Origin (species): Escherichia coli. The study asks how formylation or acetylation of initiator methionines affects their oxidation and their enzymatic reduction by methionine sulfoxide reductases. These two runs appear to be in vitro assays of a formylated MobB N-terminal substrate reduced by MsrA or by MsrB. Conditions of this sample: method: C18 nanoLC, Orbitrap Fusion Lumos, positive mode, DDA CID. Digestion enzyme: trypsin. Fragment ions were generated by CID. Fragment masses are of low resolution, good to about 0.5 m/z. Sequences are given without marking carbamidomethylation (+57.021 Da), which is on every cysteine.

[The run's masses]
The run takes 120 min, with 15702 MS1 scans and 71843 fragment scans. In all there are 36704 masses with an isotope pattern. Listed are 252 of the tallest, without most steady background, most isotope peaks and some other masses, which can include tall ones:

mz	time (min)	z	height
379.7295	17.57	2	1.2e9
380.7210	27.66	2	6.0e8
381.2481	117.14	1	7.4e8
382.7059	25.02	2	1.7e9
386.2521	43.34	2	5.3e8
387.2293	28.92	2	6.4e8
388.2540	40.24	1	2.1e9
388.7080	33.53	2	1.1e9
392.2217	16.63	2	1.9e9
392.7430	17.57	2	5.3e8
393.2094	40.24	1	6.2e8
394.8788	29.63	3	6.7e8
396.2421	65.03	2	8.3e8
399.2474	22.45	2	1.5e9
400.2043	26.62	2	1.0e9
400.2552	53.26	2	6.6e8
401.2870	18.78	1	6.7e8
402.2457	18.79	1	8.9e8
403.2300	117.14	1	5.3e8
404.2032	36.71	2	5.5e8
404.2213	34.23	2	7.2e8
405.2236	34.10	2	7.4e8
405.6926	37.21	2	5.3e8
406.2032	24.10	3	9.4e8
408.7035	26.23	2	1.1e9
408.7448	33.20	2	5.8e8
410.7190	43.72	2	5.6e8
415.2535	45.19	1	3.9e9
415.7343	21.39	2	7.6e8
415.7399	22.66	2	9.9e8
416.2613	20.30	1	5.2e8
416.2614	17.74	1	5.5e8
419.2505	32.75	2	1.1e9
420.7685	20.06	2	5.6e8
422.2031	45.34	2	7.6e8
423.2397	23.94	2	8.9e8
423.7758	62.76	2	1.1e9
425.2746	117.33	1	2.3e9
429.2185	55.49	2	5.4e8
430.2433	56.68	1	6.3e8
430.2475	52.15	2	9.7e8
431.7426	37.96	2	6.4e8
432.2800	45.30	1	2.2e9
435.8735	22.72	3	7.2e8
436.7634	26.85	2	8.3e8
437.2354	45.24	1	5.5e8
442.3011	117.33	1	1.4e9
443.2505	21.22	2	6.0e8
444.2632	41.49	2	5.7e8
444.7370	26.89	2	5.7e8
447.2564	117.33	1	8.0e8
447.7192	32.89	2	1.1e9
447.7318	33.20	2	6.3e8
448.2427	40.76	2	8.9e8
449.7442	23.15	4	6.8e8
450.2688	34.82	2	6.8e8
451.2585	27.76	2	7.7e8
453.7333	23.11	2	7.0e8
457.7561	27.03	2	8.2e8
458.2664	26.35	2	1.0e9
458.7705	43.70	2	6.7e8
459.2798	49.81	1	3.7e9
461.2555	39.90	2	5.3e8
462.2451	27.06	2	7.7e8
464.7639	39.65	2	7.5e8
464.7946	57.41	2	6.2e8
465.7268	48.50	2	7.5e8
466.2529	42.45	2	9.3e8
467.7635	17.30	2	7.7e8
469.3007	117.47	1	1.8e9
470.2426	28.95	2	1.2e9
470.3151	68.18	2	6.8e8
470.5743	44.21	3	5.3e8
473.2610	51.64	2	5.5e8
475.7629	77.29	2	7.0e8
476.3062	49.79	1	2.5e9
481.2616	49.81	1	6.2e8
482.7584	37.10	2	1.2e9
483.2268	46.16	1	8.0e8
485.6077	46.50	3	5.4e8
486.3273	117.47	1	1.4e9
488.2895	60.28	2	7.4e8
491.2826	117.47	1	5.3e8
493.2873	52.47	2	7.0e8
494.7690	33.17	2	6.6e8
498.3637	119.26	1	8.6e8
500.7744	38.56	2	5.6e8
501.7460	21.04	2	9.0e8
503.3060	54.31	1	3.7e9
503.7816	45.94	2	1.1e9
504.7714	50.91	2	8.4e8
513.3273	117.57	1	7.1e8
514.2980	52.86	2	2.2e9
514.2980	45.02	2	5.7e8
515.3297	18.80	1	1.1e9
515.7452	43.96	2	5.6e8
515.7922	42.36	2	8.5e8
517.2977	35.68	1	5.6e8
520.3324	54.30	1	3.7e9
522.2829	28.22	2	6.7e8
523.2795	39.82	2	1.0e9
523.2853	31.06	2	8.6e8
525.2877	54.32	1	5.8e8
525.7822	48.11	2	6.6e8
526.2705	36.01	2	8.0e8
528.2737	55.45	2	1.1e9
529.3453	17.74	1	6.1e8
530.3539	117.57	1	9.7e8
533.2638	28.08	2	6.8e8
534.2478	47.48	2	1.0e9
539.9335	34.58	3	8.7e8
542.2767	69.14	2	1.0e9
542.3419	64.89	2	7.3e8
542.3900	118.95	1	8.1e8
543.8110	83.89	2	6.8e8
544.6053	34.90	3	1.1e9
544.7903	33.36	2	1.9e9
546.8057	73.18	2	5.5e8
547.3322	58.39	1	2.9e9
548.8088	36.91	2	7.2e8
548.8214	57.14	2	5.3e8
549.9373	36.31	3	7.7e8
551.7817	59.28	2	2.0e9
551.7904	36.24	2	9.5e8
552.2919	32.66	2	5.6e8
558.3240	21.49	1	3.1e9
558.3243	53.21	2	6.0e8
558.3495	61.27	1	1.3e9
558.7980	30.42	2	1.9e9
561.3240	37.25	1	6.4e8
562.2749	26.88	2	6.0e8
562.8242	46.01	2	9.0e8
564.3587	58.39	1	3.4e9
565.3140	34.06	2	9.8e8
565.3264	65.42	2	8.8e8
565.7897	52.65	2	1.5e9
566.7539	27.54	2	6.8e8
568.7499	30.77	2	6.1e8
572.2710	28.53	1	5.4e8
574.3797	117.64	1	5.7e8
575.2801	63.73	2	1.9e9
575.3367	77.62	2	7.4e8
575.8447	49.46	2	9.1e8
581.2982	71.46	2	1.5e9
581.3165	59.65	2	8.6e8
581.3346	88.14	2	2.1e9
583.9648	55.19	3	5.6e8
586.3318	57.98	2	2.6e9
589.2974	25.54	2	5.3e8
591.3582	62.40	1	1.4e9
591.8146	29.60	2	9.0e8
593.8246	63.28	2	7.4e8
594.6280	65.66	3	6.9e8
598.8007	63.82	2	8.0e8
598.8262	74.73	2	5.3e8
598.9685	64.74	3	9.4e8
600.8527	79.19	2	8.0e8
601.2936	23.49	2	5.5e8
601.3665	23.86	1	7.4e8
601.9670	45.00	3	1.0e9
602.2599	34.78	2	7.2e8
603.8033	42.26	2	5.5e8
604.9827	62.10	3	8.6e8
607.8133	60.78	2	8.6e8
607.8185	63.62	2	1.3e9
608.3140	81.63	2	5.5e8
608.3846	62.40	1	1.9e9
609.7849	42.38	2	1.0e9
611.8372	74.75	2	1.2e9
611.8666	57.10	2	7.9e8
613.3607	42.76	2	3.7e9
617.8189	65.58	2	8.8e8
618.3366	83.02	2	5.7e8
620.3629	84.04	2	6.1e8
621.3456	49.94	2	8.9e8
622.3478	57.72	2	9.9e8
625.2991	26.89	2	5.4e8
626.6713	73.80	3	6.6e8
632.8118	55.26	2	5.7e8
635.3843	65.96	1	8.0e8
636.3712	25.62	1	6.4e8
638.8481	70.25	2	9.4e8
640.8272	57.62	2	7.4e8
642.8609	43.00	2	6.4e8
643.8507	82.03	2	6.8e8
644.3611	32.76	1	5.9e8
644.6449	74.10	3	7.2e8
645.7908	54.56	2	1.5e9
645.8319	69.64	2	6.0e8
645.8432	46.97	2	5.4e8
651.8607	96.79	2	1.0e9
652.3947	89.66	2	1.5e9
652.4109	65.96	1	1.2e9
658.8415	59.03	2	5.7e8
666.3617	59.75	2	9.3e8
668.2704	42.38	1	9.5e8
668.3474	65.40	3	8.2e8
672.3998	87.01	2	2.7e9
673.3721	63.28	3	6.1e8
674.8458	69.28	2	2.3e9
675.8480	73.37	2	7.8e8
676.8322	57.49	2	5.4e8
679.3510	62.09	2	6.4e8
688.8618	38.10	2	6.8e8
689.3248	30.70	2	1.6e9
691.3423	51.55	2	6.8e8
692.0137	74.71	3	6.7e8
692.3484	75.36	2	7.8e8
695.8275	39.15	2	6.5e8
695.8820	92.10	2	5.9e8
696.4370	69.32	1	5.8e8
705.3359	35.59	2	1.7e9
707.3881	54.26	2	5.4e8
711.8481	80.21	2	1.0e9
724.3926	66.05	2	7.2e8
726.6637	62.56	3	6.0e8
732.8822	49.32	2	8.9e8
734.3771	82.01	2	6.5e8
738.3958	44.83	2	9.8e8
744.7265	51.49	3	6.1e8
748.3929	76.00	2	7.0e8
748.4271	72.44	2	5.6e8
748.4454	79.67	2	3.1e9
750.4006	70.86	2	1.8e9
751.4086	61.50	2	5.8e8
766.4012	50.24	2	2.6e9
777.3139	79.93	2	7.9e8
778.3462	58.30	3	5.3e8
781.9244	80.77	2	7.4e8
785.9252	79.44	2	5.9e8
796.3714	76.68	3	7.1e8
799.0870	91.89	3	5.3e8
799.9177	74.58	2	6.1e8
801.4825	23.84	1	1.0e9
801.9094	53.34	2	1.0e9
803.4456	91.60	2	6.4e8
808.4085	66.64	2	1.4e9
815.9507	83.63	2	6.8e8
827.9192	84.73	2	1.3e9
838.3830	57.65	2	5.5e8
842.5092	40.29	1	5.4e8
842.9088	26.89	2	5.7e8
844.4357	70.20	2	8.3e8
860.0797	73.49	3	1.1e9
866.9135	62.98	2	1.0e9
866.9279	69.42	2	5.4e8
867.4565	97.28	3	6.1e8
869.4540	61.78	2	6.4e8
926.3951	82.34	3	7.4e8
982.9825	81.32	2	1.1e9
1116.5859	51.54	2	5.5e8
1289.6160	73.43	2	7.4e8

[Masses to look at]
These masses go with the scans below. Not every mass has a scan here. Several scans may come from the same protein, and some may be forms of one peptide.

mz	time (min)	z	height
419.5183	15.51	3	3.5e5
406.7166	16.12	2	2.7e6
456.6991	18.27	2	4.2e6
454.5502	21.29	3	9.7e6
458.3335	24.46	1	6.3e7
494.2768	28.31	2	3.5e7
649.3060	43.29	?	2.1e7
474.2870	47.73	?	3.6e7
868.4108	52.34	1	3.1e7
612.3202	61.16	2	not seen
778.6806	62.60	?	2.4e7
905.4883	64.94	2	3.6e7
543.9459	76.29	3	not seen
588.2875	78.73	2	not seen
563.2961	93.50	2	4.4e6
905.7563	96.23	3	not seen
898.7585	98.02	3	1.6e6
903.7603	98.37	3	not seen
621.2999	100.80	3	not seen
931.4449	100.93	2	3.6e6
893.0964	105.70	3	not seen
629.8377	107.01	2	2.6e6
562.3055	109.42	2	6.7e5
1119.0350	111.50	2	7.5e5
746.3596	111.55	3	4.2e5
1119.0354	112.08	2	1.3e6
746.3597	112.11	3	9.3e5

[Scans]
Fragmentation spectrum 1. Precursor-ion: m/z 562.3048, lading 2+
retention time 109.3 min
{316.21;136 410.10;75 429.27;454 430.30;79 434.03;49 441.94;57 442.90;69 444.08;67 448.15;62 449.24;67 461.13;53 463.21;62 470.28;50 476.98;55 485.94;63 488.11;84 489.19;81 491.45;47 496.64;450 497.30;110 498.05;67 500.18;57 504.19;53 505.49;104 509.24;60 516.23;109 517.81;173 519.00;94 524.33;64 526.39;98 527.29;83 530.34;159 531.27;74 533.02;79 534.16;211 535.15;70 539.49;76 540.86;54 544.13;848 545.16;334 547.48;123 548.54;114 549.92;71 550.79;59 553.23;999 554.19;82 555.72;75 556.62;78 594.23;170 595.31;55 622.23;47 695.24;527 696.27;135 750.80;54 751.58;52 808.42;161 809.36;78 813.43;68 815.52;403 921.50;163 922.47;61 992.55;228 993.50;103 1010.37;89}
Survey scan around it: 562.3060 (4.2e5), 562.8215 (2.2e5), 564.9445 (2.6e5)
Top candidate: YFPDATILAL
Estimated probability: 99%
Ions assigned:
m/z 316.21: y3
m/z 429.27: y4
m/z 530.34: y5
m/z 813.43: y8
m/z 594.23: b5
m/z 695.24: b6
m/z 808.42: b7
m/z 921.50: b8
m/z 992.55: b9
m/z 553.23: precursor-18(2+)
m/z 430.30: y4 13C
m/z 531.27: y5 13C
m/z 595.31: b5 13C
m/z 696.27: b6 13C
m/z 809.36: b7 13C
m/z 922.47: b8 13C
m/z 993.50: b9 13C

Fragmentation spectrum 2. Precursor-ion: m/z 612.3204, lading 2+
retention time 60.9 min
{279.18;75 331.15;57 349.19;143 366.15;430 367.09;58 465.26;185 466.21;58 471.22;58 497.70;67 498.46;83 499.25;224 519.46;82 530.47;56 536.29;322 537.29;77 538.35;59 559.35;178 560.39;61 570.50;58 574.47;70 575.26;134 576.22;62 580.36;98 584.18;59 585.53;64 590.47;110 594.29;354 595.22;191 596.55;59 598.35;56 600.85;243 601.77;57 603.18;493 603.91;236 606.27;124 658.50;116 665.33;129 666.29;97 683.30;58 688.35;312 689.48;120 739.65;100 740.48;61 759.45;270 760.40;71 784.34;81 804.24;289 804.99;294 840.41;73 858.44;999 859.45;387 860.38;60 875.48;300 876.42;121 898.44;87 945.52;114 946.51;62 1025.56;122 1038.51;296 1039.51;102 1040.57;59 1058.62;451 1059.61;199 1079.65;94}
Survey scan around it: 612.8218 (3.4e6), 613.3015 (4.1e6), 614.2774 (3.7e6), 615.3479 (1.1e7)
Top candidate: GKYPLEAVSIM[Oxidation]
Estimated probability: 99%
Ions assigned:
m/z 279.18: y2
m/z 366.15: y3
m/z 465.26: y4
m/z 536.29: y5
m/z 665.33: y6
m/z 875.48: y8
m/z 1038.51: y9
m/z 349.19: b3
m/z 559.35: b5
m/z 688.35: b6
m/z 759.45: b7
m/z 858.44: b8
m/z 945.52: b9
m/z 1058.62: b10
m/z 331.15: b3-18
m/z 840.41: b8-18
m/z 603.18: precursor-18(2+)
m/z 367.09: y3 13C
m/z 466.21: y4 13C
m/z 537.29: y5 13C
m/z 560.39: b5 13C
m/z 689.48: b6 13C
m/z 859.45: b8 13C
m/z 876.42: y8 13C
m/z 946.51: b9 13C
m/z 1039.51: y9 13C
m/z 1059.61: b10 13C

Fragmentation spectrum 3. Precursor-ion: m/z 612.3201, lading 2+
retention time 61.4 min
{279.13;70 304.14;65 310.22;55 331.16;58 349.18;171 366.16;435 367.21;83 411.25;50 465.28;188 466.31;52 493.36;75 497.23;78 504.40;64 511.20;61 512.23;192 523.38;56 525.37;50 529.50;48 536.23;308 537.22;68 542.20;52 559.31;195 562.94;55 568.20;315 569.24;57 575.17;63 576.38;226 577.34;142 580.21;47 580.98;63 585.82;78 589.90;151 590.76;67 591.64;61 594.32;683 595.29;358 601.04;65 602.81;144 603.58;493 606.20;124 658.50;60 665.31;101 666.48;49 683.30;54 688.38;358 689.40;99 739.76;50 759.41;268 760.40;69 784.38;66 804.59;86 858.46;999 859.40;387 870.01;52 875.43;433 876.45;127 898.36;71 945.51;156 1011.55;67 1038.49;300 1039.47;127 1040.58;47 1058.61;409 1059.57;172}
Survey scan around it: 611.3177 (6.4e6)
The same precursor as scan 2. Recurring here: that scan's b10, y2, y3, y4, y5, y6, y8 and y9.
Top candidate: GKYPLEAVSIM[Oxidation]
Estimated probability: 99%
Ions assigned:
m/z 279.13: y2
m/z 366.16: y3
m/z 465.28: y4
m/z 536.23: y5
m/z 665.31: y6
m/z 875.43: y8
m/z 1038.49: y9
m/z 349.18: b3
m/z 559.31: b5
m/z 688.38: b6
m/z 759.41: b7
m/z 858.46: b8
m/z 945.51: b9
m/z 1058.61: b10
m/z 331.16: b3-18
m/z 542.20: b5-17
m/z 603.58: precursor-18(2+)
m/z 367.21: y3 13C
m/z 466.31: y4 13C
m/z 537.22: y5 13C
m/z 666.48: y6 13C
m/z 689.40: b6 13C
m/z 859.40: b8 13C
m/z 876.45: y8 13C
m/z 1039.47: y9 13C
m/z 1059.57: b10 13C

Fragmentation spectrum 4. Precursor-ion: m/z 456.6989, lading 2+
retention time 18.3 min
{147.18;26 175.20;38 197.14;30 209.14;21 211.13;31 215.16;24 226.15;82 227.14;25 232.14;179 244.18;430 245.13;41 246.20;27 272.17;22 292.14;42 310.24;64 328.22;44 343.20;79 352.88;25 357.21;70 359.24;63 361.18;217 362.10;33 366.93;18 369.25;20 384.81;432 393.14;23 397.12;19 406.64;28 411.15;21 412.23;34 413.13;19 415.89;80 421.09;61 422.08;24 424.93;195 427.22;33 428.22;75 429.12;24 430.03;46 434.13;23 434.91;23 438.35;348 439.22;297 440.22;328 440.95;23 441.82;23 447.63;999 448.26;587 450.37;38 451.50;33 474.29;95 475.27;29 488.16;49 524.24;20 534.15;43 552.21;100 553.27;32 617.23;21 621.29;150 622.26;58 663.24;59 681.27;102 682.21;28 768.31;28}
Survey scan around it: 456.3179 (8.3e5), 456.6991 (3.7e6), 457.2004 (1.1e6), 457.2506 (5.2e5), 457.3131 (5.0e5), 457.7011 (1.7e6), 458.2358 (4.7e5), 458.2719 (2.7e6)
Top candidate: GSM[Oxidation]M[Oxidation]IEGR
Estimated probability: 99%
Ions assigned:
m/z 175.20: y1
m/z 232.14: y2
m/z 361.18: y3
m/z 474.29: y4
m/z 621.29: y5
m/z 768.31: y6
m/z 384.81: y6(2+)
m/z 292.14: b3
m/z 552.21: b5
m/z 681.27: b6
m/z 215.16: y2-17
m/z 343.20: y3-18
m/z 421.09: b4-18
m/z 534.15: b5-18
m/z 663.24: b6-18
m/z 411.15: a4
m/z 524.24: a5
m/z 447.63: precursor-18(2+)
m/z 362.10: y3 13C
m/z 475.27: y4 13C
m/z 553.27: b5 13C
m/z 622.26: y5 13C
m/z 682.21: b6 13C

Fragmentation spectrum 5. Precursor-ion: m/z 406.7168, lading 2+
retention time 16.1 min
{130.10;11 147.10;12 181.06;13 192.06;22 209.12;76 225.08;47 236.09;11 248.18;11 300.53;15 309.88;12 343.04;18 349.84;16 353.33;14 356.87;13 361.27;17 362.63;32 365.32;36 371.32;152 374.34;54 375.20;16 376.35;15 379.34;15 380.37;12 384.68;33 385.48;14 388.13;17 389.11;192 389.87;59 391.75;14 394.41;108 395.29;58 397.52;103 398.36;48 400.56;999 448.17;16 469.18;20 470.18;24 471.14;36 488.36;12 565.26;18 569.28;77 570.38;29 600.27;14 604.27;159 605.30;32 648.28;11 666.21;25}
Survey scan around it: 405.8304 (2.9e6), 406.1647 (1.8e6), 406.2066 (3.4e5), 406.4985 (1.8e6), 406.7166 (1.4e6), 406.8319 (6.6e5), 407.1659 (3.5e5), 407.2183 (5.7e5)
Top candidate: AHNELTK
Estimated probability: 99%
Ions assigned:
m/z 604.27: y5
m/z 371.32: y6(2+)
m/z 209.12: b2
m/z 666.21: b6
m/z 397.52: precursor-18(2+)
m/z 605.30: y5 13C

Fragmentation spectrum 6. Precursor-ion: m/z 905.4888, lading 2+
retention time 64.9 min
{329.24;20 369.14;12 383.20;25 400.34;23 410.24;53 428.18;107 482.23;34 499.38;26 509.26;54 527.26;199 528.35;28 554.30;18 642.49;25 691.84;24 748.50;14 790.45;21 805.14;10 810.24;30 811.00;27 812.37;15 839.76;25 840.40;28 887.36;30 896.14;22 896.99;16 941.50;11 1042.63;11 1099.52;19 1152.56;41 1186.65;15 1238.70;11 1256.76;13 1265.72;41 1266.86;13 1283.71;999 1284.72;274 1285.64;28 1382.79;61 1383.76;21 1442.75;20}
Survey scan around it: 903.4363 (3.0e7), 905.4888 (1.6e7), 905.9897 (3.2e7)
Top candidate: VSGALVPSGTTNTASVHVL
Estimated probability: 99%
Ions assigned:
m/z 554.30: y5
m/z 840.40: y8
m/z 1283.71: y13
m/z 642.49: y13(2+)
m/z 1382.79: y14
m/z 691.84: y14(2+)
m/z 428.18: b5
m/z 527.26: b6
m/z 1442.75: b16
m/z 790.45: b17(2+)
m/z 1265.72: y13-18
m/z 410.24: b5-18
m/z 509.26: b6-18
m/z 400.34: a5
m/z 499.38: a6
m/z 528.35: b6 13C
m/z 1266.86: y13-18 13C
m/z 1284.72: y13 13C
m/z 1383.76: y14 13C

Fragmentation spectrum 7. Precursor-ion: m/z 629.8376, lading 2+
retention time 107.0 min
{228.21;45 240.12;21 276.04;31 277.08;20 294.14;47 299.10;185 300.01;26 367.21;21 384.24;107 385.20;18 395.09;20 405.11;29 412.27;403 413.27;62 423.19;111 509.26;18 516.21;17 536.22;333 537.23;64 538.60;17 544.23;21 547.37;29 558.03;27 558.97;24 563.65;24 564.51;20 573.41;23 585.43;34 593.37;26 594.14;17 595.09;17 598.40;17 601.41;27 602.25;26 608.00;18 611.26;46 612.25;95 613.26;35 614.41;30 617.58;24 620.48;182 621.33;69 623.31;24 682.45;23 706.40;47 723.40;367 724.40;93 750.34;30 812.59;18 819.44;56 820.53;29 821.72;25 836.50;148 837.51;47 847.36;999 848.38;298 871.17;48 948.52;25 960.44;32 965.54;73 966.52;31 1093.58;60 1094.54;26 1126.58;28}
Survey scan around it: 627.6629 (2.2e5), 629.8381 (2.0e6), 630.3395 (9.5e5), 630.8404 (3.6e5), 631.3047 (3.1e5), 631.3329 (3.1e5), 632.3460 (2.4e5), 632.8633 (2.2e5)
Top candidate: LNALPDVLEQF
Estimated probability: 99%
Ions assigned:
m/z 294.14: y2
m/z 423.19: y3
m/z 536.22: y4
m/z 750.34: y6
m/z 847.36: y7
m/z 960.44: y8
m/z 228.21: b2
m/z 299.10: b3
m/z 412.27: b4
m/z 509.26: b5
m/z 723.40: b7
m/z 836.50: b8
m/z 965.54: b9
m/z 1093.58: b10
m/z 276.04: y2-18
m/z 405.11: y3-18
m/z 706.40: b7-17
m/z 819.44: b8-17
m/z 948.52: b9-17
m/z 384.24: a4
m/z 620.48: precursor-18(2+)
m/z 413.27: b4 13C
m/z 537.23: y4 13C
m/z 724.40: b7 13C
m/z 820.53: b8-17 13C
m/z 837.51: b8 13C
m/z 848.38: y7 13C
m/z 966.52: b9 13C
m/z 1094.54: b10 13C

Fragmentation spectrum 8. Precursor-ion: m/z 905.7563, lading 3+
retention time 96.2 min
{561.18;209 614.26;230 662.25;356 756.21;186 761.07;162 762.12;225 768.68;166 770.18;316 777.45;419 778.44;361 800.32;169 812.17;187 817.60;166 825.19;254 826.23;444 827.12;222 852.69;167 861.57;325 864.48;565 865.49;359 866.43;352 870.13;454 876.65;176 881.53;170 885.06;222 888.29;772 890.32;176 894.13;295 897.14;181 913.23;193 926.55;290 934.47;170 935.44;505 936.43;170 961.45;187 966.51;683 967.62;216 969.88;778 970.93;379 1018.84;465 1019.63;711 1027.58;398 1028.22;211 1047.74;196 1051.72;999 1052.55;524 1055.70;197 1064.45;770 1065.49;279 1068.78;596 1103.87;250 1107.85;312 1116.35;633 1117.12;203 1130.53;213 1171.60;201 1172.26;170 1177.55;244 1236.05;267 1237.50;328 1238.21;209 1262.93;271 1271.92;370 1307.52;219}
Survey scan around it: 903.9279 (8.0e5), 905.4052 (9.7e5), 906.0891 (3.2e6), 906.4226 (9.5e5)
Top candidate: IENQEGLNNFDEILEASDGIM[Oxidation]VAR with a sodium ion in place of a proton (+21.982 Da) (unlocalised)
Estimated probability: 90%
Ions assigned:
m/z 662.25: y6
m/z 777.45: y7
m/z 864.48: y8
m/z 935.44: y9
m/z 1064.45: y10
m/z 1177.55: y11
m/z 852.69: y15(2+)
m/z 966.51: y17(2+)
m/z 1051.72: y19(2+)
m/z 1116.35: y20(2+)
m/z 1237.50: y22(2+)
m/z 614.26: b5
m/z 770.18: b13(2+)
m/z 826.23: b14(2+)
m/z 926.55: b16(2+)
m/z 969.88: b17(2+)
m/z 1027.58: b18(2+)
m/z 761.07: b13-18(2+)
m/z 817.60: b14-18(2+)
m/z 865.49: y8 13C
m/z 936.43: y9 13C
m/z 1065.49: y10 13C

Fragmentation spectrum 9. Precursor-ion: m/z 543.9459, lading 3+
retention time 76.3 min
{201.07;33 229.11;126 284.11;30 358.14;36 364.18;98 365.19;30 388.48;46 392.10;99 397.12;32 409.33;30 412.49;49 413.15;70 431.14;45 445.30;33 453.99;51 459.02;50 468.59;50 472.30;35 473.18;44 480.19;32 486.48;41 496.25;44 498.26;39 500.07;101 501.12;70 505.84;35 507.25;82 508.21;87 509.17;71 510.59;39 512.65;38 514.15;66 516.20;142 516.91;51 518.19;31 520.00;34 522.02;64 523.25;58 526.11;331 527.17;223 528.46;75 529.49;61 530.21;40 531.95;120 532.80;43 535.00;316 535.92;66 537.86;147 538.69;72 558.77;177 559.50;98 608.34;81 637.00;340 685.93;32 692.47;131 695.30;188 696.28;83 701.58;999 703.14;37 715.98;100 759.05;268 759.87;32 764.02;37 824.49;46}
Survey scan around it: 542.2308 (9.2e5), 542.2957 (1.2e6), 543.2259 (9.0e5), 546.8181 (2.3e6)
Top candidate: LDEGVDALSYLAHAR
Estimated probability: 99%
Ions assigned:
m/z 409.33: y7(2+)
m/z 558.77: y10(2+)
m/z 608.34: y11(2+)
m/z 637.00: y12(2+)
m/z 701.58: y13(2+)
m/z 759.05: y14(2+)
m/z 229.11: b2
m/z 358.14: b3
m/z 514.15: b5
m/z 397.12: b4-18
m/z 496.25: b5-18

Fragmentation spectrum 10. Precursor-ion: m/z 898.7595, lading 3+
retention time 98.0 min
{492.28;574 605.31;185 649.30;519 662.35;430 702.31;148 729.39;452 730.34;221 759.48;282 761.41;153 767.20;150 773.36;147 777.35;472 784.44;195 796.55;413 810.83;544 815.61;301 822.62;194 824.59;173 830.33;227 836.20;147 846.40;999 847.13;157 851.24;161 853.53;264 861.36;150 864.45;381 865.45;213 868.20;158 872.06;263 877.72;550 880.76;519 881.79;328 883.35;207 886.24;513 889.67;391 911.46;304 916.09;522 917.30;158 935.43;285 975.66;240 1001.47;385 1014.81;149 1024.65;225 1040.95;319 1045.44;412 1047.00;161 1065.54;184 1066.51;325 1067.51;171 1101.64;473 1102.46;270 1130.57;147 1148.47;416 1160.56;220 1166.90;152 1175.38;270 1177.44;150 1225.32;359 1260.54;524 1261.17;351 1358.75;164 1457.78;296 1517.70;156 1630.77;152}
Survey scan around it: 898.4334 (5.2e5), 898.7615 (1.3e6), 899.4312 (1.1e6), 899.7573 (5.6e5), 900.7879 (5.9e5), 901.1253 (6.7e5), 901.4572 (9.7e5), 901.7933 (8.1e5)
Top candidate: IENQEGLNN[Deamidated]FDEILEASDGIM[Oxidation]VAR
Estimated probability: 40%
Other contenders: IENQEGLN[Deamidated]NFDEILEASDGIM[Oxidation]VAR [35%]; IEN[Deamidated]QEGLNNFDEILEASDGIM[Oxidation]VAR [5%]
Positional isomers that this scan does not fully resolve.
Ions assigned for the first candidate:
m/z 492.28: y4
m/z 605.31: y5
m/z 662.35: y6
m/z 777.35: y7
m/z 864.45: y8
m/z 935.43: y9
m/z 1177.44: y11
m/z 1040.95: y19(2+)
m/z 784.44: b7
m/z 1517.70: b13
m/z 1630.77: b14
m/z 880.76: b15(2+)
m/z 916.09: b16(2+)
m/z 1045.44: b19(2+)
m/z 1175.38: b21(2+)
m/z 1225.32: b22(2+)
m/z 1260.54: b23(2+)
m/z 865.45: y8 13C

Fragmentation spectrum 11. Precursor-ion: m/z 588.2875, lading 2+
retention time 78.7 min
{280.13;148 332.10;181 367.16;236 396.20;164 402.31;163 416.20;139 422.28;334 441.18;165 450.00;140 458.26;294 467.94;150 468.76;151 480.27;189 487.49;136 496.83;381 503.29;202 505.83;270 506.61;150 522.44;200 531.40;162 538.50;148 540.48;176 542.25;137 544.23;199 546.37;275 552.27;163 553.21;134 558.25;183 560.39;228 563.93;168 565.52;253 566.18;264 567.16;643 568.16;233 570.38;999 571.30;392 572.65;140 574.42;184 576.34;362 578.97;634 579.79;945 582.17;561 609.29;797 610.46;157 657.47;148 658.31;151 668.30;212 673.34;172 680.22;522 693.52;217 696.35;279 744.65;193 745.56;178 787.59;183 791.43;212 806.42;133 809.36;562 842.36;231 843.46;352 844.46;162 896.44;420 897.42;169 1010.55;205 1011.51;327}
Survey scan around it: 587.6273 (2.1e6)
Top candidate: DHGSLVSLSNF
Estimated probability: 98%
Ions assigned:
m/z 280.13: y2
m/z 367.16: y3
m/z 480.27: y4
m/z 567.16: y5
m/z 609.29: b6
m/z 696.35: b7
m/z 809.36: b8
m/z 896.44: b9
m/z 1010.55: b10
m/z 791.43: b8-18
m/z 578.97: precursor-18(2+)
m/z 568.16: y5 13C
m/z 610.46: b6 13C
m/z 897.42: b9 13C

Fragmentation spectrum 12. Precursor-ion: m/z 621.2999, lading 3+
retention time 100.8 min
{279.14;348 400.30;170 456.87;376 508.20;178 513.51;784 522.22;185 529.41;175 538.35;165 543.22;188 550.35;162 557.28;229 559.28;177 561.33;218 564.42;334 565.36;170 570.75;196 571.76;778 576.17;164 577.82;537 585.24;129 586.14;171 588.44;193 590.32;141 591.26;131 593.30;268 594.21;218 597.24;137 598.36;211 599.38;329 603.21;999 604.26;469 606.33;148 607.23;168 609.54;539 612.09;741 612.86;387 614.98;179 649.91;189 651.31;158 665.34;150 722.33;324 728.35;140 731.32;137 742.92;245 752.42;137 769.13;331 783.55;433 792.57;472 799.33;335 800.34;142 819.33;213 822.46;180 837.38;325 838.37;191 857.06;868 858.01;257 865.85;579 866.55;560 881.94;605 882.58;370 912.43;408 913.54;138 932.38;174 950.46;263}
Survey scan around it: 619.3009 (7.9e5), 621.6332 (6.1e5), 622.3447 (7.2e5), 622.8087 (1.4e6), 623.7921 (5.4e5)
Top candidate: AEAGDVANAILDGTDAVM[Oxidation]L
Estimated probability: 90%
Ions assigned:
m/z 279.14: y2
m/z 564.42: y5
m/z 665.34: y6
m/z 722.33: y7
m/z 837.38: y8
m/z 950.46: y9
m/z 543.22: b6
m/z 728.35: b8
m/z 799.33: b9
m/z 400.30: b9(2+)
m/z 912.43: b10
m/z 456.87: b10(2+)
m/z 513.51: b11(2+)
m/z 570.75: b12(2+)
m/z 599.38: b13(2+)
m/z 649.91: b14(2+)
m/z 742.92: b16(2+)
m/z 792.57: b17(2+)
m/z 865.85: b18(2+)
m/z 819.33: y8-18
m/z 590.32: b13-18(2+)
m/z 783.55: b17-18(2+)
m/z 857.06: b18-18(2+)
m/z 800.34: b9 13C
m/z 838.37: y8 13C
m/z 913.54: b10 13C

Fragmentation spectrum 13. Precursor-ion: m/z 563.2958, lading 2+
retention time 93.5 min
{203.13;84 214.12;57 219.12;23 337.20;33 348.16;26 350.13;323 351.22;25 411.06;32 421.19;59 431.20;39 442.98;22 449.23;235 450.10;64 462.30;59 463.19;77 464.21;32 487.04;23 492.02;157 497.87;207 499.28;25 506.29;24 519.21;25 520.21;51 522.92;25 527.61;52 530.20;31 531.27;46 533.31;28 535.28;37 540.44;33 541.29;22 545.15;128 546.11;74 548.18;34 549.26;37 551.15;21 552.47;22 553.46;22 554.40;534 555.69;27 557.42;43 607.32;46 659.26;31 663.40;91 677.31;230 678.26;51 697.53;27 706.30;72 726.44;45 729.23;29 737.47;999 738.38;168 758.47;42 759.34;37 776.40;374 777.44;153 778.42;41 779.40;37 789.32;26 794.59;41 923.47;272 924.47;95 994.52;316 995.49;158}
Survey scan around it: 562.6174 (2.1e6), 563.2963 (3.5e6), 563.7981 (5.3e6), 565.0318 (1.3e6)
Top candidate: IAYDTLVM[Oxidation]AL
Estimated probability: 99%
Ions assigned:
m/z 203.13: y2
m/z 350.13: y3
m/z 449.23: y4
m/z 663.40: y6
m/z 348.16: b3
m/z 463.19: b4
m/z 677.31: b6
m/z 776.40: b7
m/z 923.47: b8
m/z 994.52: b9
m/z 431.20: y4-18
m/z 659.26: b6-18
m/z 758.47: b7-18
m/z 554.40: precursor-18(2+)
m/z 351.22: y3 13C
m/z 450.10: y4 13C
m/z 464.21: b4 13C
m/z 678.26: b6 13C
m/z 777.44: b7 13C
m/z 924.47: b8 13C
m/z 995.49: b9 13C

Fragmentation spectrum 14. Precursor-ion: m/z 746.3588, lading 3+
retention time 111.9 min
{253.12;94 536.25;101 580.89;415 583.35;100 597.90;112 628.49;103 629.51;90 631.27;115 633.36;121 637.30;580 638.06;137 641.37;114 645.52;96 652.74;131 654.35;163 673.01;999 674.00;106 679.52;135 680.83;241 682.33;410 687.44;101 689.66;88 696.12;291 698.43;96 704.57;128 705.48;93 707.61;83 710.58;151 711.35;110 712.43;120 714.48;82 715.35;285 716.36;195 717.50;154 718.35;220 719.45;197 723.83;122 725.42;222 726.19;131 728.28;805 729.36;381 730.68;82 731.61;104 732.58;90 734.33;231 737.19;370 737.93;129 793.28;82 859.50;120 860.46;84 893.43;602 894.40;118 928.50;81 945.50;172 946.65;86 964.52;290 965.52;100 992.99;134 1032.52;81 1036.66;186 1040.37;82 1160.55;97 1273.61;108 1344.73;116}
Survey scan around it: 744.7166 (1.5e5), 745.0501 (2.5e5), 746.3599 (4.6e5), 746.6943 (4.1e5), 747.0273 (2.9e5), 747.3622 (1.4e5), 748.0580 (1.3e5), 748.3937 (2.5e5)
Top candidate: NEQM[Oxidation]AELLSGALAPETLAESF
Estimated probability: 90%
Ions assigned:
m/z 253.12: y2
m/z 893.43: y8
m/z 964.52: y9
m/z 945.50: b8
m/z 1032.52: b9
m/z 1160.55: b11
m/z 580.89: b11(2+)
m/z 1273.61: b12
m/z 637.30: b12(2+)
m/z 1344.73: b13
m/z 673.01: b13(2+)
m/z 992.99: b19(2+)
m/z 1036.66: b20(2+)
m/z 628.49: b12-18(2+)
m/z 712.43: b14-18(2+)
m/z 928.50: b18(2+) or b8-17
m/z 894.40: y8 13C
m/z 946.65: b8 13C
m/z 965.52: y9 13C

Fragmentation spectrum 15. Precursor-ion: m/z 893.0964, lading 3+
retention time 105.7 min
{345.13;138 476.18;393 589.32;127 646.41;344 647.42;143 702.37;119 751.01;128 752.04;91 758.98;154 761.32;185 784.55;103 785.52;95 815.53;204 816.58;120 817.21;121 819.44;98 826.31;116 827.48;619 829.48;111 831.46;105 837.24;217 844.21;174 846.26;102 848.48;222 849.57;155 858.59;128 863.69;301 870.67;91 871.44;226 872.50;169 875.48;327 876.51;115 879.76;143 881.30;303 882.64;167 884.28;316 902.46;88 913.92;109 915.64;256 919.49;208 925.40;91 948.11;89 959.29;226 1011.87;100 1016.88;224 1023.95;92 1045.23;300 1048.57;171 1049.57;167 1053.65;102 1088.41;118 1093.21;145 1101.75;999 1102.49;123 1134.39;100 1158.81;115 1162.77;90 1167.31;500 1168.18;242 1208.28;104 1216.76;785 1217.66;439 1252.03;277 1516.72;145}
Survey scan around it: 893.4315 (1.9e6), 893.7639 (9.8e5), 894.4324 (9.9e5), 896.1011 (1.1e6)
Top candidate: IENQEGLNNFDEILEASDGIMVAR
Estimated probability: 99%
Ions assigned:
m/z 345.13: y3
m/z 476.18: y4
m/z 589.32: y5
m/z 646.41: y6
m/z 761.32: y7
m/z 848.48: y8
m/z 919.49: y9
m/z 1048.57: y10
m/z 784.55: b7
m/z 1516.72: b13
m/z 758.98: b13(2+)
m/z 815.53: b14(2+)
m/z 915.64: b16(2+)
m/z 959.29: b17(2+)
m/z 1045.23: b19(2+)
m/z 1101.75: b20(2+)
m/z 1167.31: b21(2+)
m/z 1216.76: b22(2+)
m/z 1252.03: b23(2+)
m/z 831.46: y8-17
m/z 902.46: y9-17
m/z 702.37: y13(2+) or b12(2+)
m/z 647.42: y6 13C
m/z 849.57: y8 13C

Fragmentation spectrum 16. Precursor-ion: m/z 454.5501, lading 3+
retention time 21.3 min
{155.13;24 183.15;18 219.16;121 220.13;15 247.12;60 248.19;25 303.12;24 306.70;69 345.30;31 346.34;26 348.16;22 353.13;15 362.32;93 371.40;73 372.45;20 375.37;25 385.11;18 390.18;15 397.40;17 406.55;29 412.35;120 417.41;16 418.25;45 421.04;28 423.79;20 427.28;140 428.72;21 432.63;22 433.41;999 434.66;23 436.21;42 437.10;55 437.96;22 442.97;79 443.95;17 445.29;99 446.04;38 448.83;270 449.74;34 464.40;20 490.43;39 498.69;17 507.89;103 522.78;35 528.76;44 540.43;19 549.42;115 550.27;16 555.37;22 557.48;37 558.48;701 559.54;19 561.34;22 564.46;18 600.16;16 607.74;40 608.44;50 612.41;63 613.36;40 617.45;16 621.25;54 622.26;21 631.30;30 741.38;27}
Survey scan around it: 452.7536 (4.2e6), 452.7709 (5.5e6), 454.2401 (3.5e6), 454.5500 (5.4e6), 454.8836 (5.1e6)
Top candidate: M[Oxidation]VTSADEGGLHTK
Estimated probability: 99%
Ions assigned:
m/z 555.37: y5
m/z 612.41: y6
m/z 306.70: y6(2+)
m/z 741.38: y7
m/z 371.40: y7(2+)
m/z 428.72: y8(2+)
m/z 507.89: y10(2+)
m/z 558.48: y11(2+)
m/z 247.12: b2
m/z 348.16: b3
m/z 621.25: b6
m/z 362.32: y7-18(2+)
m/z 219.16: a2
m/z 448.83: precursor-18(3+)
m/z 622.26: b6 13C

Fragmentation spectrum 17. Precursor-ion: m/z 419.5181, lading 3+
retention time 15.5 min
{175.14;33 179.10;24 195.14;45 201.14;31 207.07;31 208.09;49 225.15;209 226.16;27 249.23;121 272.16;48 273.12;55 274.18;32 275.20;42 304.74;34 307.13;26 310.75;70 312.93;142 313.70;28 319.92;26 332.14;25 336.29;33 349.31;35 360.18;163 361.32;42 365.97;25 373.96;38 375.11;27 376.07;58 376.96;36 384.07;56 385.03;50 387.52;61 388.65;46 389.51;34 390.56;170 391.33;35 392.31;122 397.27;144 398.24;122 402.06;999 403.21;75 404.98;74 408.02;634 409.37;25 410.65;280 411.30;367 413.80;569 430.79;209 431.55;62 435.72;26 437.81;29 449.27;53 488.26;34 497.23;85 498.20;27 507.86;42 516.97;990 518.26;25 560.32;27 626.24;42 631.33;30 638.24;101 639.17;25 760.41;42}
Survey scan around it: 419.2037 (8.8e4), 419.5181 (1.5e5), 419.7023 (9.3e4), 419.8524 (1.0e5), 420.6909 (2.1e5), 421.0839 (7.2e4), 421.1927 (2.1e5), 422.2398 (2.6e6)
Top candidate: SHGDYAEHGQR
Estimated probability: 99%
Ions assigned:
m/z 175.14: y1
m/z 360.18: y3
m/z 497.23: y4
m/z 249.23: y4(2+)
m/z 626.24: y5
m/z 430.79: y7(2+)
m/z 516.97: y9(2+)
m/z 390.56: y10(3+)
m/z 225.15: b2
m/z 397.27: b4
m/z 560.32: b5
m/z 631.33: b6
m/z 760.41: b7
m/z 413.80: precursor-18(3+)
m/z 361.32: y3 13C
m/z 498.20: y4 13C

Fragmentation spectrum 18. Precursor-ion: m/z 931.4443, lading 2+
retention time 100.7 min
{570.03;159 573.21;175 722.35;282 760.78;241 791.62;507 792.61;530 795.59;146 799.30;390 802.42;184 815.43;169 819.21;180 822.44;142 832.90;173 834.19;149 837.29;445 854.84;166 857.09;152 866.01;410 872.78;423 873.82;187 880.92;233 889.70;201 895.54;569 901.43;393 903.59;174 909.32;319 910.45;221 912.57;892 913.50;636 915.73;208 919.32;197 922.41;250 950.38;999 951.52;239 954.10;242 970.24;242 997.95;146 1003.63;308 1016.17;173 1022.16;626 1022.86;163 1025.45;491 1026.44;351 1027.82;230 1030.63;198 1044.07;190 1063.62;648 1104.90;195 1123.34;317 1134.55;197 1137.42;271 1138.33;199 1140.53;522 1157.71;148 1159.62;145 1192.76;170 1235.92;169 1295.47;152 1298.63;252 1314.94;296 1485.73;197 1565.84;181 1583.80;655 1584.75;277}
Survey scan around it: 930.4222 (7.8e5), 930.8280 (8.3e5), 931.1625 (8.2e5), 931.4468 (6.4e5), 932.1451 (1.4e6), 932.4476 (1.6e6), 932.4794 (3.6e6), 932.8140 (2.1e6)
The same neutral mass as scan 12, in a different charge state and at about the same time. The peaks in common include that scan's b9, b10, y7, y8 and y9.
Top candidate: AEAGDVANAILDGTDAVM[Oxidation]L
Estimated probability: 90%
Ions assigned:
m/z 722.35: y7
m/z 837.29: y8
m/z 950.38: y9
m/z 1063.62: y10
m/z 1134.55: y11
m/z 799.30: b9
m/z 912.57: b10
m/z 1025.45: b11
m/z 1140.53: b12
m/z 1298.63: b14
m/z 1583.80: b17
m/z 1565.84: b17-18
m/z 922.41: precursor-18(2+)
m/z 913.50: b10 13C
m/z 951.52: y9 13C
m/z 1026.44: b11 13C
m/z 1584.75: b17 13C

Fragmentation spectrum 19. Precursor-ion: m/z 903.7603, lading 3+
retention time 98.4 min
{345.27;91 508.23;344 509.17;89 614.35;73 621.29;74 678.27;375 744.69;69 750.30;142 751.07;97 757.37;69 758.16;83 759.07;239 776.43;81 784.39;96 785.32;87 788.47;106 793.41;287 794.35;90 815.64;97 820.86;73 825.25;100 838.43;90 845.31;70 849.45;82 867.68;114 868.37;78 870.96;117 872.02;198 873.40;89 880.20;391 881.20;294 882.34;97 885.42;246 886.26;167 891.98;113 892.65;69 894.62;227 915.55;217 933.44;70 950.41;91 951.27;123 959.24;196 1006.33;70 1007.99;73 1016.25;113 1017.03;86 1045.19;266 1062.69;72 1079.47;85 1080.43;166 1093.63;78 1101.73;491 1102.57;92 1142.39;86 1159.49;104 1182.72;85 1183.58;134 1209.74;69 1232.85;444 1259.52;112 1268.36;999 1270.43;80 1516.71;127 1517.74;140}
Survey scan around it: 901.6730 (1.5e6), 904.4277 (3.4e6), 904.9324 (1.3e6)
Relative to scan 15, this peptide measures about 31.99 Da heavier. Shared peaks include that scan's b13, b13(2+), b14(2+), b16(2+), b17(2+), b19(2+), b20(2+) and y3. Moved by the same mass, divided by the ion's charge: scan 15's b22(2+) to 1232.85, b23(2+) to 1268.36, y4 to 508.23, y5 to 621.29, y6 to 678.27.
Top candidate: IENQEGLNNFDEILEASDGIM[Dioxidation]VAR
Estimated probability: 90%
Ions assigned:
m/z 345.27: y3
m/z 508.23: y4
m/z 621.29: y5
m/z 678.27: y6
m/z 793.41: y7
m/z 951.27: y9
m/z 1080.43: y10
m/z 849.45: y15(2+)
m/z 614.35: b5
m/z 784.39: b7
m/z 1159.49: b10
m/z 1516.71: b13
m/z 759.07: b13(2+)
m/z 815.64: b14(2+)
m/z 915.55: b16(2+)
m/z 959.24: b17(2+)
m/z 1045.19: b19(2+)
m/z 1101.73: b20(2+)
m/z 1232.85: b22(2+)
m/z 1268.36: b23(2+)
m/z 933.44: y9-18
m/z 1142.39: b10-17
m/z 870.96: b15-18(2+)
m/z 880.20: y8 or b15(2+)
m/z 509.17: y4 13C
m/z 794.35: y7 13C
m/z 1517.74: b13 13C

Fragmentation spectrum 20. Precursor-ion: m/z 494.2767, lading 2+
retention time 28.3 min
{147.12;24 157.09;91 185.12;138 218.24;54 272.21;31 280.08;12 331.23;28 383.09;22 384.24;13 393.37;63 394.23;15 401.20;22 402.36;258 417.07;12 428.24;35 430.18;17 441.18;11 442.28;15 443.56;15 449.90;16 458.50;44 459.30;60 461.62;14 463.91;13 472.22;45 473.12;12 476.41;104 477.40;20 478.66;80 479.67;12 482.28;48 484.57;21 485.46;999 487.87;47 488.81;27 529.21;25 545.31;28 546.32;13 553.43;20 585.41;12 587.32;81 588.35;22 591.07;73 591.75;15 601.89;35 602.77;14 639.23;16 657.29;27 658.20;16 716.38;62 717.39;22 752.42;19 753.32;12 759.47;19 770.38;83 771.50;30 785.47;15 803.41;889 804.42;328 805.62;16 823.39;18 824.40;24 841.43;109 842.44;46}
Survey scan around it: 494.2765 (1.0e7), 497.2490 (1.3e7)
Top candidate: ALSEQQLAK
Estimated probability: 99%
Ions assigned:
m/z 147.12: y1
m/z 218.24: y2
m/z 331.23: y3
m/z 459.30: y4
m/z 587.32: y5
m/z 716.38: y6
m/z 803.41: y7
m/z 402.36: y7(2+)
m/z 185.12: b2
m/z 272.21: b3
m/z 401.20: b4
m/z 529.21: b5
m/z 657.29: b6
m/z 770.38: b7
m/z 841.43: b8
m/z 383.09: b4-18
m/z 824.40: b8-17
m/z 157.09: a2
m/z 485.46: precursor-18(2+)
m/z 588.35: y5 13C
m/z 717.39: y6 13C
m/z 771.50: b7 13C
m/z 804.42: y7 13C
m/z 842.44: b8 13C

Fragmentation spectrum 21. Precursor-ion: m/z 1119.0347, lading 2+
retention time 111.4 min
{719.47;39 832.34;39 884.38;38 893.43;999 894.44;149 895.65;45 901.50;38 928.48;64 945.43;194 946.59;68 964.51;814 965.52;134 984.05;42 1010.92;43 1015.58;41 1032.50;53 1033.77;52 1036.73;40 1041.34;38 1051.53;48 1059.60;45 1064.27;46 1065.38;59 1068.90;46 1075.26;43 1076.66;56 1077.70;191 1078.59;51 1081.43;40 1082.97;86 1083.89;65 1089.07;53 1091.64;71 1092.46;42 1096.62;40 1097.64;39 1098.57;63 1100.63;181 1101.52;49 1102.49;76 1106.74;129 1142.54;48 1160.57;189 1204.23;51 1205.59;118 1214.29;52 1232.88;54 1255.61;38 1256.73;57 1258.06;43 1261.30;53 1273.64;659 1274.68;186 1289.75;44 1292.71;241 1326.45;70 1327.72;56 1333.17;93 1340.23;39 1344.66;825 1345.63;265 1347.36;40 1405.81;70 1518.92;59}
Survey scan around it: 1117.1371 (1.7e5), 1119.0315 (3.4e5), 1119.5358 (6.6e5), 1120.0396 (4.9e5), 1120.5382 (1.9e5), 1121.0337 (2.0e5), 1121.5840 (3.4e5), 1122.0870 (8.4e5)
The same neutral mass as scan 14, at another charge and at about the same time. The peaks in common include scan 14's b8, b9, b11, b12, b13, y8 and y9.
Top candidate: NEQM[Oxidation]AELLSGALAPETLAESF
Estimated probability: 90%
Ions assigned:
m/z 893.43: y8
m/z 964.51: y9
m/z 1077.70: y10
m/z 1205.59: y12
m/z 1292.71: y13
m/z 1405.81: y14
m/z 1518.92: y15
m/z 832.34: b7
m/z 945.43: b8
m/z 1032.50: b9
m/z 1160.57: b11
m/z 1273.64: b12
m/z 1344.66: b13
m/z 1059.60: y10-18
m/z 928.48: b8-17
m/z 1015.58: b9-17
m/z 1142.54: b11-18
m/z 1255.61: b12-18
m/z 1327.72: b13-17
m/z 894.44: y8 13C
m/z 946.59: b8 13C
m/z 965.52: y9 13C
m/z 1078.59: y10 13C
m/z 1345.63: b13 13C

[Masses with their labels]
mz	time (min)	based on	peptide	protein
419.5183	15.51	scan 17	SHGDYAEHGQR	pykF
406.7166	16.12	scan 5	AHNELTK	ndh
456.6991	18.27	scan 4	GSM[Oxidation]M[Oxidation]IEGR	ndh
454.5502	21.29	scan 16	M[Oxidation]VTSADEGGLHTK	ndh
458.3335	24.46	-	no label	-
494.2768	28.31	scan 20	ALSEQQLAK	atpH
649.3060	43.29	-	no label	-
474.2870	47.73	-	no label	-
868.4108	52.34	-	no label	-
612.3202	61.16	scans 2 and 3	GKYPLEAVSIM[Oxidation]	pykF
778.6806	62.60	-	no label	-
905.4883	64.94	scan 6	VSGALVPSGTTNTASVHVL	pykF
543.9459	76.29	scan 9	LDEGVDALSYLAHAR	ndh
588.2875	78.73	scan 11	DHGSLVSLSNF	ndh
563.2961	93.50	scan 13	IAYDTLVM[Oxidation]AL	ndh
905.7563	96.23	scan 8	IENQEGLNNFDEILEASDGIM[Oxidation]VAR with a sodium ion in place of a proton (+21.982 Da) (unlocalised)	pykF
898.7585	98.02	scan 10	IENQEGLNN[Deamidated]FDEILEASDGIM[Oxidation]VAR (site uncertain)	pykF
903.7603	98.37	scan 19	IENQEGLNNFDEILEASDGIM[Dioxidation]VAR	pykF
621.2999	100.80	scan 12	AEAGDVANAILDGTDAVM[Oxidation]L	pykF
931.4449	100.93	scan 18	AEAGDVANAILDGTDAVM[Oxidation]L	pykF
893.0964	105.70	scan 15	IENQEGLNNFDEILEASDGIMVAR	pykF
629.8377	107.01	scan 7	LNALPDVLEQF	atpH
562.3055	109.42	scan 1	YFPDATILAL	pykF
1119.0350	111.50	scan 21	NEQM[Oxidation]AELLSGALAPETLAESF	atpH
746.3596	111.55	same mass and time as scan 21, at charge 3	NEQM[Oxidation]AELLSGALAPETLAESF	atpH
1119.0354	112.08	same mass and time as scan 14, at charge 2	NEQM[Oxidation]AELLSGALAPETLAESF	atpH
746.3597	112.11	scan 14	NEQM[Oxidation]AELLSGALAPETLAESF	atpH

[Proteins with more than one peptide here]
- Scans 1, 2, 3, 6, 8, 10, 12, 15, 17, 18 and 19: 6 peptides of Pyruvate kinase I (pykF, P0AD62). These scans cover residues 36-46, 221-244, 293-311, 318-328, 390-399 and 452-470 of its 470 residues.
- Scans 4, 5, 9, 11, 13 and 16: 6 peptides of Type II NADH:quinone oxidoreductase (ndh, P00393). These scans cover residues 59-73, 113-122, 232-238, 248-260, 361-371 and 384-391 of its 434 residues.
- Scans 7, 14, 20 and 21: 3 peptides of ATP synthase subunit delta (atpH, P0ABA5). These scans cover residues 41-61, 86-96 and 116-124 of its 177 residues.